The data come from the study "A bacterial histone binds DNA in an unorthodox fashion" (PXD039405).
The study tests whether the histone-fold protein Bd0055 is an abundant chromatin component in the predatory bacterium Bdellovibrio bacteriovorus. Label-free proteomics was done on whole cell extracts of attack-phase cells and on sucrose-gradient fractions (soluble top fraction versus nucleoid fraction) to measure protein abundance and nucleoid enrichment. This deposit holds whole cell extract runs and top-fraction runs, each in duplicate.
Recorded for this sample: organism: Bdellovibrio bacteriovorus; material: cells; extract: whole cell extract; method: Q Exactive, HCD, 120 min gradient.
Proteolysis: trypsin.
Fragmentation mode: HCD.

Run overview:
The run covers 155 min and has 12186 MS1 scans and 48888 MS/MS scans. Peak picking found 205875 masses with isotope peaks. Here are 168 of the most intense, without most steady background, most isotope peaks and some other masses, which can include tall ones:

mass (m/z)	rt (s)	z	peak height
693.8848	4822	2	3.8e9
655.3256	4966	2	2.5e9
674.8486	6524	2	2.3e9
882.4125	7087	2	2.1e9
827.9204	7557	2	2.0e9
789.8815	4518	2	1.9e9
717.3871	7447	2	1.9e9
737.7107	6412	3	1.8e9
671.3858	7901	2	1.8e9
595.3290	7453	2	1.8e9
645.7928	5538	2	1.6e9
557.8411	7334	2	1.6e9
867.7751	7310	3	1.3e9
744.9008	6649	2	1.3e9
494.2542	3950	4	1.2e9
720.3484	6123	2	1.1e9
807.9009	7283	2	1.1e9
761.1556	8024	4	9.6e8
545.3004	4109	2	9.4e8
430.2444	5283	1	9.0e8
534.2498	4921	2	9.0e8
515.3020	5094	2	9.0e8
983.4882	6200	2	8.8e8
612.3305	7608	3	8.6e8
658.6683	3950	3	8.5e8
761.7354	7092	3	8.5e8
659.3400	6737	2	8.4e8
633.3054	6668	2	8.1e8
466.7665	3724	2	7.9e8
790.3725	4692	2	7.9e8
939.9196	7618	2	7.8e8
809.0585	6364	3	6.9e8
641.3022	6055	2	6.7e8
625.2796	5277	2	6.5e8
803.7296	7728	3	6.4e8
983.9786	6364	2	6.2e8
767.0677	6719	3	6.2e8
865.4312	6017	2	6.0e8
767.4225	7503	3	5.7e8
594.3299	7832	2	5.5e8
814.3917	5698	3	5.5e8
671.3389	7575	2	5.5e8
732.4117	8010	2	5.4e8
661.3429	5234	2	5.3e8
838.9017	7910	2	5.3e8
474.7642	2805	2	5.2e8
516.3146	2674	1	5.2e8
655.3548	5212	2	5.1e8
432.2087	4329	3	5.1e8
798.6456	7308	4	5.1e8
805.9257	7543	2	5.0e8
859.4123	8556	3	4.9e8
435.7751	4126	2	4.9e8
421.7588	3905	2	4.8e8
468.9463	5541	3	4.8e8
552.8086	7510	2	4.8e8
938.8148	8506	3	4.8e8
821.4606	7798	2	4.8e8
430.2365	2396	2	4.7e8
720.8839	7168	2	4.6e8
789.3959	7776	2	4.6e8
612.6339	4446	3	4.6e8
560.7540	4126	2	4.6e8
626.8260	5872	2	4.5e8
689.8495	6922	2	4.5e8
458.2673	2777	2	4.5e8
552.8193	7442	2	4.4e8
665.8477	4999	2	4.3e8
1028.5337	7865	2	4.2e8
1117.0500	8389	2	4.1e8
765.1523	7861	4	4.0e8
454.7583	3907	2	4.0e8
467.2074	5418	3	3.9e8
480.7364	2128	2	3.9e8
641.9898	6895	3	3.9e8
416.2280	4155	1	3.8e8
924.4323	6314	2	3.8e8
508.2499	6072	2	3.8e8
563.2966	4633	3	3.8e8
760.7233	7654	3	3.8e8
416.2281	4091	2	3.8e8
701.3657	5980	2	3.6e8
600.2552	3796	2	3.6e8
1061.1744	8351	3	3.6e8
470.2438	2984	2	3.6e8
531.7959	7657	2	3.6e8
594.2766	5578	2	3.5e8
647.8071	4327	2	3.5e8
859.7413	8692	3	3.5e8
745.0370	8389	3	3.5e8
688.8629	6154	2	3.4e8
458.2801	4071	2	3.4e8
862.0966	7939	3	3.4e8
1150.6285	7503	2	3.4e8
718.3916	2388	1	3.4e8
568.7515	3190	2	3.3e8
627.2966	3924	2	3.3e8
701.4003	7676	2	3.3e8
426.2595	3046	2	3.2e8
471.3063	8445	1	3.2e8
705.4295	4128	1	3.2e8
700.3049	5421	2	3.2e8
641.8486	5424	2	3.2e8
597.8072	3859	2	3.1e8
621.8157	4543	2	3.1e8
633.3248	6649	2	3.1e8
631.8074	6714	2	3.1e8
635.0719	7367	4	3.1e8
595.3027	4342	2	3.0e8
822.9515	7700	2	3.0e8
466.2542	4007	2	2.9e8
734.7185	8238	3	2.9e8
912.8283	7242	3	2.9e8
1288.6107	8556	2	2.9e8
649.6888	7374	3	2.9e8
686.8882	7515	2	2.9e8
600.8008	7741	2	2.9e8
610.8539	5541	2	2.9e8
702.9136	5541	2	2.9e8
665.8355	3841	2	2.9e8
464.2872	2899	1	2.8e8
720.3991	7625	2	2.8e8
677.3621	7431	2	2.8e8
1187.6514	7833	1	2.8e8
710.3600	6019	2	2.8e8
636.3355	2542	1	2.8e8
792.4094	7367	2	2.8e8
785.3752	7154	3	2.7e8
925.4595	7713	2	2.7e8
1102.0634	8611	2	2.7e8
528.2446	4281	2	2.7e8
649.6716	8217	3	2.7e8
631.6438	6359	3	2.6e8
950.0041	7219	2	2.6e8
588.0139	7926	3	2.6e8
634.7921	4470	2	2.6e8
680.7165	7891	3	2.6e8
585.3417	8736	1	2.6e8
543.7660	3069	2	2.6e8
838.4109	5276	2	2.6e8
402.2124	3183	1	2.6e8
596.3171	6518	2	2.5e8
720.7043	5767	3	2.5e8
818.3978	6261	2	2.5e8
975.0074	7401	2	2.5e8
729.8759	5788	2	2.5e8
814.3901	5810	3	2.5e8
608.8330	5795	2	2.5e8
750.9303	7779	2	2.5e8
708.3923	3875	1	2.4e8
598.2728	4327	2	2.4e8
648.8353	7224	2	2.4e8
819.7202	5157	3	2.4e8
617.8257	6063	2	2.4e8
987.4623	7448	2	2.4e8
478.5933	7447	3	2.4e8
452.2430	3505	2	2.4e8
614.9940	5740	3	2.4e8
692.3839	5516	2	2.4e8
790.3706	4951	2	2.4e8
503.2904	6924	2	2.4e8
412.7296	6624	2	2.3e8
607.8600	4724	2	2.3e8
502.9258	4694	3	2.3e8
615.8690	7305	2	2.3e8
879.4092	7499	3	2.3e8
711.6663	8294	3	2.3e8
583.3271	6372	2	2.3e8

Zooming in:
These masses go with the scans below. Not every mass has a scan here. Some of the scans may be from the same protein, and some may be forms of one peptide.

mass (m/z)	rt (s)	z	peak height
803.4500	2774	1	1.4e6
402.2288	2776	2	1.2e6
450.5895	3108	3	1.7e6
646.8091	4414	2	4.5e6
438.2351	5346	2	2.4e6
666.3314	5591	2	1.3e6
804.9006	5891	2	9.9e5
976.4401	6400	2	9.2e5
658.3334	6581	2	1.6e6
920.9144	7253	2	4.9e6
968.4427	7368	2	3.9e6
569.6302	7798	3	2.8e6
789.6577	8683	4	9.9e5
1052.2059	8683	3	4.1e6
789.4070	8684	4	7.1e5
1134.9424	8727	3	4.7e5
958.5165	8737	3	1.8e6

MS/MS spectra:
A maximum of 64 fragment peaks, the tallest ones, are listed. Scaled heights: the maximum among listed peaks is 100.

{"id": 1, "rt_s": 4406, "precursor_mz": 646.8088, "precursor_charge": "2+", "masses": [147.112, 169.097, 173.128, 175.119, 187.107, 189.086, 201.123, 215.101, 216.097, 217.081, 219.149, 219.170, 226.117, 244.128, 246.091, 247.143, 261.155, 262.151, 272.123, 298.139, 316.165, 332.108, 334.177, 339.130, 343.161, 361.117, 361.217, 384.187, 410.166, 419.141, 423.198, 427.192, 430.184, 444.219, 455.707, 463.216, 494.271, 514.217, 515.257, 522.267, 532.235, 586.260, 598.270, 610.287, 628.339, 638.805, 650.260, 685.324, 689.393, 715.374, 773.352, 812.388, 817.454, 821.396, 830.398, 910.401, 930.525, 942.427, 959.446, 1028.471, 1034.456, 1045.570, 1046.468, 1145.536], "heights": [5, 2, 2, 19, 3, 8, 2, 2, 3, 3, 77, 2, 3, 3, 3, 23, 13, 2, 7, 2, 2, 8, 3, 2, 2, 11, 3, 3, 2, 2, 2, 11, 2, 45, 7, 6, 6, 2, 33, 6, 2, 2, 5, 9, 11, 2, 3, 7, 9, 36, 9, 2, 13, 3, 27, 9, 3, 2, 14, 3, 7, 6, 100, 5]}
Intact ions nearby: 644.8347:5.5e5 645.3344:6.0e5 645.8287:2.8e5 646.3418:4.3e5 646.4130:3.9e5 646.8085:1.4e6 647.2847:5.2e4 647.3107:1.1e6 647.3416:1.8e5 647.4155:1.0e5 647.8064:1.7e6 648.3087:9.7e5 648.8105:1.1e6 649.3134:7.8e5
What each peak is: 175.119 y1 +R, 444.219 y4 +PGD, 515.257 y5 +A, 628.339 y6 +L, 715.374 y7 +S, 830.398 y8 +D, 959.446 y9 +E, 1046.468 y10 +S, 1145.536 y11 +V, 247.143 b2 +FV, 334.177 b3 +S, 463.216 b4 +E, 427.192 y4-NH3, 812.388 y8-H2O, 1028.471 y10-H2O, 316.165 b3-H2O, 219.149 a2, 169.097 internal-AP, 173.128 internal-SL-CO, 187.107 internal-VS, 189.086 internal-SE-CO, 201.123 internal-SL, 217.081 internal-SE, 226.117 internal-APG, 332.108 internal-SED, 419.141 internal-SEDS
Candidate sequences:
  FVSEDSLAPGDR | 99%
Another precursor seems to contribute: MNDIQSQIVSR (2+), giving 246.091 b2, 262.151 y2, 361.117 b3, 361.217 y3, 689.393 y6, 817.454 y7

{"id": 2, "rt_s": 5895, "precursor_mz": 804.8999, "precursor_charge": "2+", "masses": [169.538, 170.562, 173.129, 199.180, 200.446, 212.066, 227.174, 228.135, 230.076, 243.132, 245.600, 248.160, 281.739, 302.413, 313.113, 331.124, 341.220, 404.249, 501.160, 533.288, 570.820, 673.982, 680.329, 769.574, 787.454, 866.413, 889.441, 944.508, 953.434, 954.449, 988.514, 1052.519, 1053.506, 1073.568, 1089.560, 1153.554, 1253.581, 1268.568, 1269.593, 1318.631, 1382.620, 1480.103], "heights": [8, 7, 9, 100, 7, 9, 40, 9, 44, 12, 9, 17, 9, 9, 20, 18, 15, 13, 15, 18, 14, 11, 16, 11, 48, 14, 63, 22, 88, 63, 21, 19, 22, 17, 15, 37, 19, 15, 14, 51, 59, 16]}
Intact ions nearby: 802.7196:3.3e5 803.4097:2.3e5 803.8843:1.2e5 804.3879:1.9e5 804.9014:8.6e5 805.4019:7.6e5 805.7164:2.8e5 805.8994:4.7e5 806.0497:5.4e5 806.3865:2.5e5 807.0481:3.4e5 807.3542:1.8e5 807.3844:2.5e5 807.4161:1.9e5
What each peak is: 248.160 y2 +TK, 404.249 y4 +GV, 533.288 y5 +E, 680.329 y6 +M[Oxidation], 866.413 y7 +W, 953.434 y8 +S, 1052.519 y9 +V, 1153.554 y10 +T, 1268.568 y11 +D, 1382.620 y12 +N, 227.174 b2 +LI, 341.220 b3 +N, 889.441 y8-CH4SO, 1089.560 y10-CH4SO, 1318.631 y12-CH4SO, 199.180 a2, 228.135 internal-IN, 230.076 internal-ND, 313.113 internal-NDT-H2O, 331.124 internal-NDT
Candidate sequences:
  LINDTVSWM[Oxidation]EGVTK | 99%

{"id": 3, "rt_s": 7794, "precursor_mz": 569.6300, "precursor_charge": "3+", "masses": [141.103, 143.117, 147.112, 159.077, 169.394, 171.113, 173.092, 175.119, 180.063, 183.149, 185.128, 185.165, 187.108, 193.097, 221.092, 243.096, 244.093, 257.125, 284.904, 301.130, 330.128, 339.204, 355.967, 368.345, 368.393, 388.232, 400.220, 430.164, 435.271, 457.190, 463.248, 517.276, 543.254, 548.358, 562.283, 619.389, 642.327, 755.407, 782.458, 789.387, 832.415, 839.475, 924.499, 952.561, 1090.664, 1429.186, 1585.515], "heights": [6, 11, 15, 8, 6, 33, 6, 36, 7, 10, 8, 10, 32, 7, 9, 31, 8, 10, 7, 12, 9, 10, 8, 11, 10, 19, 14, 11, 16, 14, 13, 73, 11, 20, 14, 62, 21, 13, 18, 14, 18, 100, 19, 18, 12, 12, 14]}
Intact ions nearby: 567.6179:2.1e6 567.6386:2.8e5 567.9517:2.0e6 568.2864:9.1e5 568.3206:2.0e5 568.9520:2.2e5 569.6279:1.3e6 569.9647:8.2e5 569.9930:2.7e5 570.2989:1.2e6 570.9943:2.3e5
What each peak is: nothing assigned
Candidate sequences: unassigned
Seems to contain ions of: VAVTGAAGQIGYALLFR (3+), giving 171.113 b2, 175.119 y1, 435.271 y3, 548.358 y4, 619.389 y5, 755.407 b9, 782.458 y6, 839.475 y7, 952.561 y8

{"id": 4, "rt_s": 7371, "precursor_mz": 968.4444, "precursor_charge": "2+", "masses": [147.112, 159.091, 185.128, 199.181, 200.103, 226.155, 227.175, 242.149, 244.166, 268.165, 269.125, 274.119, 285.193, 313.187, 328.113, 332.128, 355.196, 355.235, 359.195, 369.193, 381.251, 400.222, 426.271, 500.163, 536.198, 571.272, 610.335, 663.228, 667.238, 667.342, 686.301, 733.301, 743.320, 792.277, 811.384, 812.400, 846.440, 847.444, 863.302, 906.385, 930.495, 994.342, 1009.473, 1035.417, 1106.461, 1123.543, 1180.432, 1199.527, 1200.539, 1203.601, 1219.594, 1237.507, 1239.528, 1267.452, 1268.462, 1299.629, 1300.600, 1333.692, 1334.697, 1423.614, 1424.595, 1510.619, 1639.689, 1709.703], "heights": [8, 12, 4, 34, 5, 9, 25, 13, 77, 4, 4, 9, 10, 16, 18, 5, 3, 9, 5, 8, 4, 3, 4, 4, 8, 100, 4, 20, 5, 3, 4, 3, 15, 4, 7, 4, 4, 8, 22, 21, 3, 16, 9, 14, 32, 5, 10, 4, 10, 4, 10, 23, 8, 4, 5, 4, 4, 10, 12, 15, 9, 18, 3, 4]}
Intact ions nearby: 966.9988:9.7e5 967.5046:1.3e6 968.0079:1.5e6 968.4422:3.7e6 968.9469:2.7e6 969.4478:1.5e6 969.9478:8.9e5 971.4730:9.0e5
What each peak is: 147.112 y1 +K, 244.166 y2 +P, 359.195 y3 +D, 571.272 y5 +PD, 686.301 y6 +D, 743.320 y7 +G, 906.385 y8 +Y, 1035.417 y9 +E, 1106.461 y10 +A, 1237.507 y11 +M, 1510.619 y13 +SW, 1709.703 y16 +AGA, 227.175 b2 +LL, 355.235 b4 +AG, 426.271 b5 +A, 226.155 y2-H2O, 812.400 b8-H2O, 199.181 a2, 185.128 internal-LA, 200.103 internal-AGA, 242.149 internal-LAG, 274.119 internal-SW, 313.187 internal-LAGA, 328.113 internal-DPD, 332.128 internal-MAE, 159.091 W immonium
Candidate sequences:
  LLAGASWMAEYGDPDDPK | 99%

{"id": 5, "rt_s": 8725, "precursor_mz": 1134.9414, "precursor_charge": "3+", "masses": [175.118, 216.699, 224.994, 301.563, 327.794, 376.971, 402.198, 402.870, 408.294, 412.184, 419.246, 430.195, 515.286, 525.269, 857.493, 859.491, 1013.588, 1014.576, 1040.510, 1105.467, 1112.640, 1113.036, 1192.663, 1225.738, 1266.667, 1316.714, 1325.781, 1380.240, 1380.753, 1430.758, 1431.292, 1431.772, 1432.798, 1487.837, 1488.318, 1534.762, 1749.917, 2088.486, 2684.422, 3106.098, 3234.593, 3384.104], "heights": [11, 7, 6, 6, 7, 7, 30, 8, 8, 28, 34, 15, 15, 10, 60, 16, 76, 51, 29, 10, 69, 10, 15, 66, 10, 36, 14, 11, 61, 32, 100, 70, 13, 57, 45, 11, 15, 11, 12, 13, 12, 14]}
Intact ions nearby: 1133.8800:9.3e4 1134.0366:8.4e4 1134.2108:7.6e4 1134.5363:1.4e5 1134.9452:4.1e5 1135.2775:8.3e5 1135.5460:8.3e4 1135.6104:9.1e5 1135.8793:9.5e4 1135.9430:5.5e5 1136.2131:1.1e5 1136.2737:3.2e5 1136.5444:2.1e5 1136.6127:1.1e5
What each peak is: 175.118 y1 +R, 419.246 y3 +ML, 857.493 y7, 1013.588 y9 +GV, 1112.640 y10 +V, 1225.738 y11 +I, 1192.663 y21²⁺, 1316.714 y23²⁺ +TF, 1380.753 y25²⁺ +GA, 1431.292 y26²⁺ +T, 412.184 b5-NH3, 525.269 b6-NH3
Candidate sequences:
  SNGGLLTGATFTQRPDLYN[Deamidated]AVIVGVPLLDMLR | 75%
  SNGGLLTGATFTQ[Deamidated]RPDLYNAVIVGVPLLDMLR | 10%

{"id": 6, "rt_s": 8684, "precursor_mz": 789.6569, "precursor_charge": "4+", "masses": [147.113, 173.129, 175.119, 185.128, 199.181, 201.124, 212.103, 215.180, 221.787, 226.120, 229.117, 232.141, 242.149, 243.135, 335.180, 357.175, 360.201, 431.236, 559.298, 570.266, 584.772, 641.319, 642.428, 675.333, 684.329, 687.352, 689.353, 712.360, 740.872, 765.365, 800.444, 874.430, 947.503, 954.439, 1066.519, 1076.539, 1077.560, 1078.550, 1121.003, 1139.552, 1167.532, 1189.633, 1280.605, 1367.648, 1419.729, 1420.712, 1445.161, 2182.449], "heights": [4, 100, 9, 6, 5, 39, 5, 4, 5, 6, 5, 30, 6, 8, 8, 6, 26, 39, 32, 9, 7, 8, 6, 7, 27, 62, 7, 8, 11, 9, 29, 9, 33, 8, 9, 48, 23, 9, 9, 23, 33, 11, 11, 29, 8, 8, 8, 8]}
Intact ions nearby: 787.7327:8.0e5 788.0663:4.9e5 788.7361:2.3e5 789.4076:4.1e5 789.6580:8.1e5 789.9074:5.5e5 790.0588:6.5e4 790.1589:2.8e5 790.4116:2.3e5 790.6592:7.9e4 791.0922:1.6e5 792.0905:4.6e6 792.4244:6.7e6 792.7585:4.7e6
What each peak is: 175.119 y1 +R, 232.141 y2 +G, 360.201 y3 +Q, 431.236 y4 +A, 559.298 y5 +Q, 687.352 y6 +Q, 800.444 y7 +L, 947.503 y8 +F, 1076.539 y9 +E, 1189.633 y10 +L, 1419.729 y12 +TE, 201.124 b2 +SL, 1139.552 b12, 570.266 b12²⁺, 1367.648 b14 +LD, 684.329 b14²⁺, 740.872 b15²⁺ +I, 357.175 b4-H2O, 675.333 b14-H2O²⁺, 173.129 a2, 185.128 internal-AL, 229.117 internal-EV, 242.149 internal-LQ, 243.135 internal-EL
Candidate sequences:
  SLSSEVAHAEGALDILAATELEFLQQAQGR with an M+1 precursor | 99%

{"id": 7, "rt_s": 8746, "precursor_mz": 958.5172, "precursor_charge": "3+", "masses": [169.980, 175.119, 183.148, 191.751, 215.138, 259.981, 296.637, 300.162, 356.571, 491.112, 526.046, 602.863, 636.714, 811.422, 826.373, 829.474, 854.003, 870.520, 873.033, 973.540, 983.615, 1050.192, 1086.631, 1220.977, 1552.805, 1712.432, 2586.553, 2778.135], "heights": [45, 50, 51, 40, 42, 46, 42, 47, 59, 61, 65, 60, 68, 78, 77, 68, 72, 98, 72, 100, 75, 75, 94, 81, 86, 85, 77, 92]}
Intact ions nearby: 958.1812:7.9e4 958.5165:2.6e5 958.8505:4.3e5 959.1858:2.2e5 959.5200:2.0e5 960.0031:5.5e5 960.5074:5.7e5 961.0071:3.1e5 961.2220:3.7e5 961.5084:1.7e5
What each peak is: nothing assigned
Candidate sequences: no peptide assigned

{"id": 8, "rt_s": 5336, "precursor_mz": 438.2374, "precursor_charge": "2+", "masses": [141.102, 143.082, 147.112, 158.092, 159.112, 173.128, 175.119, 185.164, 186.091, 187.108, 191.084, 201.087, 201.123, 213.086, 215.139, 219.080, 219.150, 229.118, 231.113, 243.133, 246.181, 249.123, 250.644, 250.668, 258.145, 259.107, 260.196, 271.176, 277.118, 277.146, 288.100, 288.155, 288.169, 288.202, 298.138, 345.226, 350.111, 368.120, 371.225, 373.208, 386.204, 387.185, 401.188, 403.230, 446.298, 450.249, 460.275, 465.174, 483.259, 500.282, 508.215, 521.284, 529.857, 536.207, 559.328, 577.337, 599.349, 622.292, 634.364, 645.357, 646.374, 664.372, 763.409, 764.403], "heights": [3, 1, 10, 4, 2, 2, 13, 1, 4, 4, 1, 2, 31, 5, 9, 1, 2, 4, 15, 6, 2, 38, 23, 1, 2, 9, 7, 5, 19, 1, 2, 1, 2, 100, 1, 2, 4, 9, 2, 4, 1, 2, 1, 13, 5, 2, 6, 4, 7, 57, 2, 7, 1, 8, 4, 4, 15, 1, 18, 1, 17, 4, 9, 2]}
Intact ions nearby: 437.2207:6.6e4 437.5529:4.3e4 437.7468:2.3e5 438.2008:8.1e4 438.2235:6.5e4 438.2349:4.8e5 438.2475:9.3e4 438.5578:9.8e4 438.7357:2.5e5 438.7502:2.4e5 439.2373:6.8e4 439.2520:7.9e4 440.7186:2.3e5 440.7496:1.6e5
What each peak is: 175.119 y1 +R, 288.202 y2 +L, 403.230 y3 +D, 500.282 y4 +P, 250.644 y4²⁺, 599.349 y5 +V, 277.118 b2 +EF, 158.092 y1-NH3, 271.176 y2-NH3, 386.204 y3-NH3, 483.259 y4-NH3, 259.107 b2-H2O, 249.123 a2, 201.123 internal-DL-CO, 213.086 internal-PD, 229.118 internal-DL
Candidate sequences:
  EFVPDLR | 80%

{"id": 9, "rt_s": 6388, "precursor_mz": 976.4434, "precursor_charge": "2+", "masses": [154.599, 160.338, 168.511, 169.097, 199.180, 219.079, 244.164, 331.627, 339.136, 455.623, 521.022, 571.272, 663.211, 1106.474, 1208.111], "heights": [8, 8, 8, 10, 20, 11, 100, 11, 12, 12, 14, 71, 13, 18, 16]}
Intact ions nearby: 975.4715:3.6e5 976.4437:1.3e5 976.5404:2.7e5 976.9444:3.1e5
Against scan 4, the neutral mass is about 16.00 Da heavier. Shared peaks include scan 4's y2, y5 and y10.
What each peak is: 244.164 y2 +PK, 571.272 y5 +PDD, 1106.474 y10, 199.180 a2, 219.079 internal-M[Oxidation]A
Candidate sequences:
  LLAGASWM[Oxidation]AEYGDPDDPK | 60%

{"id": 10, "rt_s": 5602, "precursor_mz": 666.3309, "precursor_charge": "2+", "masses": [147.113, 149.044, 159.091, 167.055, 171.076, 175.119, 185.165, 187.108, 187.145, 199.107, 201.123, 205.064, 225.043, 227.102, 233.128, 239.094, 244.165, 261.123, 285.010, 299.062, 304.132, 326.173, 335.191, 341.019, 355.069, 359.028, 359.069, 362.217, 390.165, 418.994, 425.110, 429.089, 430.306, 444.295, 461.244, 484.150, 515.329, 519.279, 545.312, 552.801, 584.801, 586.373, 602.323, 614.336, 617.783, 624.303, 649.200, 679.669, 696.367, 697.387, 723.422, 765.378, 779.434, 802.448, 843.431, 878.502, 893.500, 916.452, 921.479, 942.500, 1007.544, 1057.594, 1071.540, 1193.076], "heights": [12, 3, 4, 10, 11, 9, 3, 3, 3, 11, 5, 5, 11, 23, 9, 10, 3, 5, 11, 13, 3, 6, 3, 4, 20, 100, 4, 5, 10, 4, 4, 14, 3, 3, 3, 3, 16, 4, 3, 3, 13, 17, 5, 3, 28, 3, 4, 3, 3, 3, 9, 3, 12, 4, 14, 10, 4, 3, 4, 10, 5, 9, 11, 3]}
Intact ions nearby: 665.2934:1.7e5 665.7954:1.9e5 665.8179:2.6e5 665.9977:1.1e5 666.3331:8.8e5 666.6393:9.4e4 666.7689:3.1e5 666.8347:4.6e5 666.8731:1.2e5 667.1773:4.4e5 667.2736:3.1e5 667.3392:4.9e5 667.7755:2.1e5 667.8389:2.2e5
What each peak is: 147.113 y1 +K, 335.191 y3 +ST, 696.367 y6 +IM[Oxidation]T, 843.431 y7 +F, 942.500 y8 +V, 1071.540 y9 +E, 584.801 y10²⁺ +P, 261.123 b2 +YP, 390.165 b3 +E, 519.279 y5-CH4SO, 779.434 y7-CH4SO, 878.502 y8-CH4SO, 1007.544 y9-CH4SO, 552.801 y10-CH4SO²⁺, 233.128 a2
Candidate sequences:
  YPEVFIM[Oxidation]TSTK | 99%

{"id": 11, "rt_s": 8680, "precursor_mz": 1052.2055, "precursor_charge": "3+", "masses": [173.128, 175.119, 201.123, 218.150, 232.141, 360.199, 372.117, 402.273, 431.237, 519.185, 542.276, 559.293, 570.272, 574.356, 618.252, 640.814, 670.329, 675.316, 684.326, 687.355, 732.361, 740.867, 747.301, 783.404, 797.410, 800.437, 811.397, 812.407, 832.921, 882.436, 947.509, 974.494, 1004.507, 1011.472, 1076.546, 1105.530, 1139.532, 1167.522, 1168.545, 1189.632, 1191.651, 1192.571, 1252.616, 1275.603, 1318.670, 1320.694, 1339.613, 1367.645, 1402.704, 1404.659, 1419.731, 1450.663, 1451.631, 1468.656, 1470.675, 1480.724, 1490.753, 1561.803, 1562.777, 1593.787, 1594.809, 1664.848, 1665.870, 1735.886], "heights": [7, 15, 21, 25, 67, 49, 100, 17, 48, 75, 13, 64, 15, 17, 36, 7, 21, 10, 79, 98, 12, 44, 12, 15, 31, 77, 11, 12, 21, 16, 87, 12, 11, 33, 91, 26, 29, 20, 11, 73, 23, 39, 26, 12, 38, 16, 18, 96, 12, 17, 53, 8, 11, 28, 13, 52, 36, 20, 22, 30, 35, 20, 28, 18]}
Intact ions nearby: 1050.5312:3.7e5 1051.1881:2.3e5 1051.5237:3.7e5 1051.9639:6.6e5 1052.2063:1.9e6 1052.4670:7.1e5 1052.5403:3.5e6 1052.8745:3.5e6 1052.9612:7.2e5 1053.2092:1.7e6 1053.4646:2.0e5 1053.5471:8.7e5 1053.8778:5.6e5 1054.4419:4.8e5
What each peak is: 175.119 y1 +R, 232.141 y2 +G, 360.199 y3 +Q, 431.237 y4 +A, 559.293 y5 +Q, 687.355 y6 +Q, 800.437 y7 +L, 947.509 y8 +F, 1076.546 y9 +E, 1189.632 y10 +L, 1318.670 y11 +E, 1419.731 y12 +T, 1490.753 y13 +A, 1561.803 y14 +A, 201.123 b2 +SL, 811.397 b8, 882.436 b9 +A, 1011.472 b10 +E, 1139.532 b12 +GA, 570.272 b12²⁺, 1252.616 b13 +L, 1367.645 b14 +D, 684.326 b14²⁺, 1480.724 b15 +I, 740.867 b15²⁺, 797.410 b16²⁺ +L, 1664.848 b17 +A, 832.921 b17²⁺, 1735.886 b18 +A, 670.329 y6-NH3, 783.404 y7-NH3, 1402.704 y12-NH3, 675.316 b14-H2O²⁺, 974.494 b20-H2O²⁺, 173.128 a2, 812.407 b8 isotope
Candidate sequences:
  SLSSEVAHAEGALDILAATELEFLQQAQGR | 99%

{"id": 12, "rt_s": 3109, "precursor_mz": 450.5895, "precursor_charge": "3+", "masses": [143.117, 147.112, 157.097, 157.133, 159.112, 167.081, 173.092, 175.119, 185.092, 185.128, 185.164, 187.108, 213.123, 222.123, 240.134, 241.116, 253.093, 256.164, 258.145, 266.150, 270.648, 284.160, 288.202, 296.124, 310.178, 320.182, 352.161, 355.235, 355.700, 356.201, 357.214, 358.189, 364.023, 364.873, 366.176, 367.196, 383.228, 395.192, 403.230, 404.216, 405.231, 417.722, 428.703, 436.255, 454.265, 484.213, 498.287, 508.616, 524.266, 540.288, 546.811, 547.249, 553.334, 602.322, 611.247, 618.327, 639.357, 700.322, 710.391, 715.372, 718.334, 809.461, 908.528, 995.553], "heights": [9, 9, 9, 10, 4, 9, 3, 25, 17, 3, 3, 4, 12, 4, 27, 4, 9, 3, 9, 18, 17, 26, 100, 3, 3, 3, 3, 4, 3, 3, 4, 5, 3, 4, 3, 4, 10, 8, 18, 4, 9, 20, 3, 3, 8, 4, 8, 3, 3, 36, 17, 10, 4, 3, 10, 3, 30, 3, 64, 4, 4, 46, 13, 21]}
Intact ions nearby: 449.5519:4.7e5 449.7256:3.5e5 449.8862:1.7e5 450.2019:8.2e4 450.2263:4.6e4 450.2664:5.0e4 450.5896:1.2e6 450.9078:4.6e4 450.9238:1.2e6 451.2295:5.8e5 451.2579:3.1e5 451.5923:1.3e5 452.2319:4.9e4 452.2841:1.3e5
What each peak is: 175.119 y1 +R, 288.202 y2 +L, 403.230 y3 +D, 540.288 y4 +H, 270.648 y4²⁺, 639.357 y5 +V, 320.182 y5²⁺, 710.391 y6 +A, 355.700 y6²⁺, 809.461 y7 +V, 405.231 y7²⁺, 908.528 y8 +V, 995.553 y9 +S, 498.287 y9²⁺, 546.811 y10²⁺ +P, 364.873 y10³⁺, 258.145 b2 +KE, 356.201 b7²⁺, 602.322 y11-H2O²⁺, 240.134 b2-H2O, 241.116 b2-NH3, 524.266 b5-NH3, 157.097 internal-PS-CO, 159.112 internal-SV-CO, 167.081 internal-PS-H2O, 185.092 internal-PS, 187.108 internal-SV, 253.093 internal-HD, 266.150 internal-PSV-H2O, 284.160 internal-PSV, 352.161 internal-VHD, 357.214 internal-SVVA, 366.176 internal-HDL, 383.228 internal-PSVV, 454.265 internal-PSVVA, 553.334 internal-PSVVAV
Candidate sequences:
  KEPSVVAVHDLR | 99%

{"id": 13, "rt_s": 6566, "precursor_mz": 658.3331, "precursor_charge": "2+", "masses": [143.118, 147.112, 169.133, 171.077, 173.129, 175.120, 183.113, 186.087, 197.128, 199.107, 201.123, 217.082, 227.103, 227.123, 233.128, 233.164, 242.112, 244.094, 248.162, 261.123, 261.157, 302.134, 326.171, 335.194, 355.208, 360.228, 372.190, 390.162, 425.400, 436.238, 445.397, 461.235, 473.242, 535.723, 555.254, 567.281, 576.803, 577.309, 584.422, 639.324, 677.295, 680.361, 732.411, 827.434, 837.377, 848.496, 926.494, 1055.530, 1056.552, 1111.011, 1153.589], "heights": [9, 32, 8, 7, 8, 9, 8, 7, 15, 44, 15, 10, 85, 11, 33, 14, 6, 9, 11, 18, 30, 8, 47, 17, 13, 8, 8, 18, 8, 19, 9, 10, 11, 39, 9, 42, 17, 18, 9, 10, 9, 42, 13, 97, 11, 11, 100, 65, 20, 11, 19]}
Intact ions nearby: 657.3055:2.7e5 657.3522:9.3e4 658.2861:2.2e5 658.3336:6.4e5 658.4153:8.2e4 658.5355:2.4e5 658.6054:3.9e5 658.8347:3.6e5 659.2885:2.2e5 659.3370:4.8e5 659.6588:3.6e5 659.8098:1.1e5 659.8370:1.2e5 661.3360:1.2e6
Against scan 10, the neutral mass is about 16.00 Da lighter. The peaks in common include that scan's b2, b3, y1 and y3. Moved by the same mass, divided by the ion's charge: that scan's y6 to 680.361, y7 to 827.434, y8 to 926.494, y9 to 1055.530, y10²⁺ to 576.803.
What each peak is: 147.112 y1 +K, 248.162 y2 +T, 335.194 y3 +S, 436.238 y4 +T, 567.281 y5 +M, 680.361 y6 +I, 827.434 y7 +F, 926.494 y8 +V, 1055.530 y9 +E, 576.803 y10²⁺ +P, 261.123 b2 +YP, 390.162 b3 +E, 233.128 a2, 199.107 internal-PE-CO, 227.103 internal-PE, 233.164 internal-FI-CO, 261.157 internal-FI, 326.171 internal-PEV, 360.228 internal-VFI, 473.242 internal-PEVF, 577.309 y10²⁺ isotope
Candidate sequences:
  YPEVFIMTSTK | 99%

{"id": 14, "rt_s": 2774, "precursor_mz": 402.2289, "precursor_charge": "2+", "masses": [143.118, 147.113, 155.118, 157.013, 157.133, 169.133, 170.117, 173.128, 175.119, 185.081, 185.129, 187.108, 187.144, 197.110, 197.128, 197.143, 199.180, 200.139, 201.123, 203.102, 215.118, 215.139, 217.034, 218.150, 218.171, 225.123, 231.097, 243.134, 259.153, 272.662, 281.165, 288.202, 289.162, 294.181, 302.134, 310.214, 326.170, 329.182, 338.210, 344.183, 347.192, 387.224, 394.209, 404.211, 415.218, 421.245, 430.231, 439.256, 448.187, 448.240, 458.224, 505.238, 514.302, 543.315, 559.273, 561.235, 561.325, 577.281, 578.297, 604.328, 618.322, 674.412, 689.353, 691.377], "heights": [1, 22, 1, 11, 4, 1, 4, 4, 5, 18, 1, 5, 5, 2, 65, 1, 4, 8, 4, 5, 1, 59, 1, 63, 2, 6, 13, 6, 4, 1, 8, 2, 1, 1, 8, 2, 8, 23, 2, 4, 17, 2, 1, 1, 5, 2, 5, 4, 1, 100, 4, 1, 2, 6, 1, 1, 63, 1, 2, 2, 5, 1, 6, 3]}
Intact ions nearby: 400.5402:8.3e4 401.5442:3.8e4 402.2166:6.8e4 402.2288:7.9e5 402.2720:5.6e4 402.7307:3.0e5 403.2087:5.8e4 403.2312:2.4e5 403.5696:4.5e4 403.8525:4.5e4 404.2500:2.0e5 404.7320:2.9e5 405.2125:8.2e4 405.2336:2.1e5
What each peak is: 147.113 y1 +K, 218.150 y2 +A, 347.192 y3 +E, 448.240 y4 +T, 561.325 y5 +I, 281.165 y5²⁺, 674.412 y6 +I, 243.134 b2 +EI, 200.139 y2-H2O, 201.123 y2-NH3, 329.182 y3-H2O, 430.231 y4-H2O, 543.315 y5-H2O, 225.123 b2-H2O, 338.210 b3-H2O, 439.256 b4-H2O, 215.139 a2, 203.102 internal-TE-CO, 231.097 internal-TE, 302.134 internal-TEA, 326.170 internal-ITE-H2O, 344.183 internal-ITE, 415.218 internal-ITEA
Candidate sequences:
  EIITEAK | 99%

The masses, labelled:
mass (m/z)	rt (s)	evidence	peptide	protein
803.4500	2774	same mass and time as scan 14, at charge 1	EIITEAK	nfeD
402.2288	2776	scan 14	EIITEAK	nfeD
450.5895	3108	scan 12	KEPSVVAVHDLR	nfeD
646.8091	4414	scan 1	FVSEDSLAPGDR	nfeD
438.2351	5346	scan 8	EFVPDLR (uncertain)	nfeD, if the peptide is right
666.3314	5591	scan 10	YPEVFIM[Oxidation]TSTK	Prolyl oligopeptidase family protein (Q6MHS4)
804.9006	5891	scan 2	LINDTVSWM[Oxidation]EGVTK	nfeD
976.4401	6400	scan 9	LLAGASWM[Oxidation]AEYGDPDDPK (uncertain)	Prolyl oligopeptidase family protein (Q6MHS4), if the peptide is right
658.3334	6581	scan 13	YPEVFIMTSTK	Prolyl oligopeptidase family protein (Q6MHS4)
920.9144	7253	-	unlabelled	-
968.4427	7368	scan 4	LLAGASWMAEYGDPDDPK	Prolyl oligopeptidase family protein (Q6MHS4)
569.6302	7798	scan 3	unlabelled	-
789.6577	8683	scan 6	SLSSEVAHAEGALDILAATELEFLQQAQGR with an M+1 precursor	nfeD
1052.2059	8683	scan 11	SLSSEVAHAEGALDILAATELEFLQQAQGR	nfeD
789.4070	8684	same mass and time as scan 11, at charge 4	SLSSEVAHAEGALDILAATELEFLQQAQGR	nfeD
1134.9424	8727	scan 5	SNGGLLTGATFTQRPDLYN[Deamidated]AVIVGVPLLDMLR (site uncertain)	Prolyl oligopeptidase family protein (Q6MHS4)
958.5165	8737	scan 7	unlabelled	-

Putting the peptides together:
- Scans 1, 2, 6, 11, 12 and 14: 5 peptides of Membrane protein necessary for nodulation/competitiveness (nfeD, Q6MKS8). These scans cover residues 136-149, 160-196, 204-215 and 396-407 of its 424 residues. Scan 8 may belong here too.
- Scans 4, 5, 10 and 13: 3 peptides of Prolyl oligopeptidase family protein (Bd3466, Q6MHS4). These scans cover residues 561-592, 596-613 and 633-643 of its 701 residues. Scan 9 may belong here too.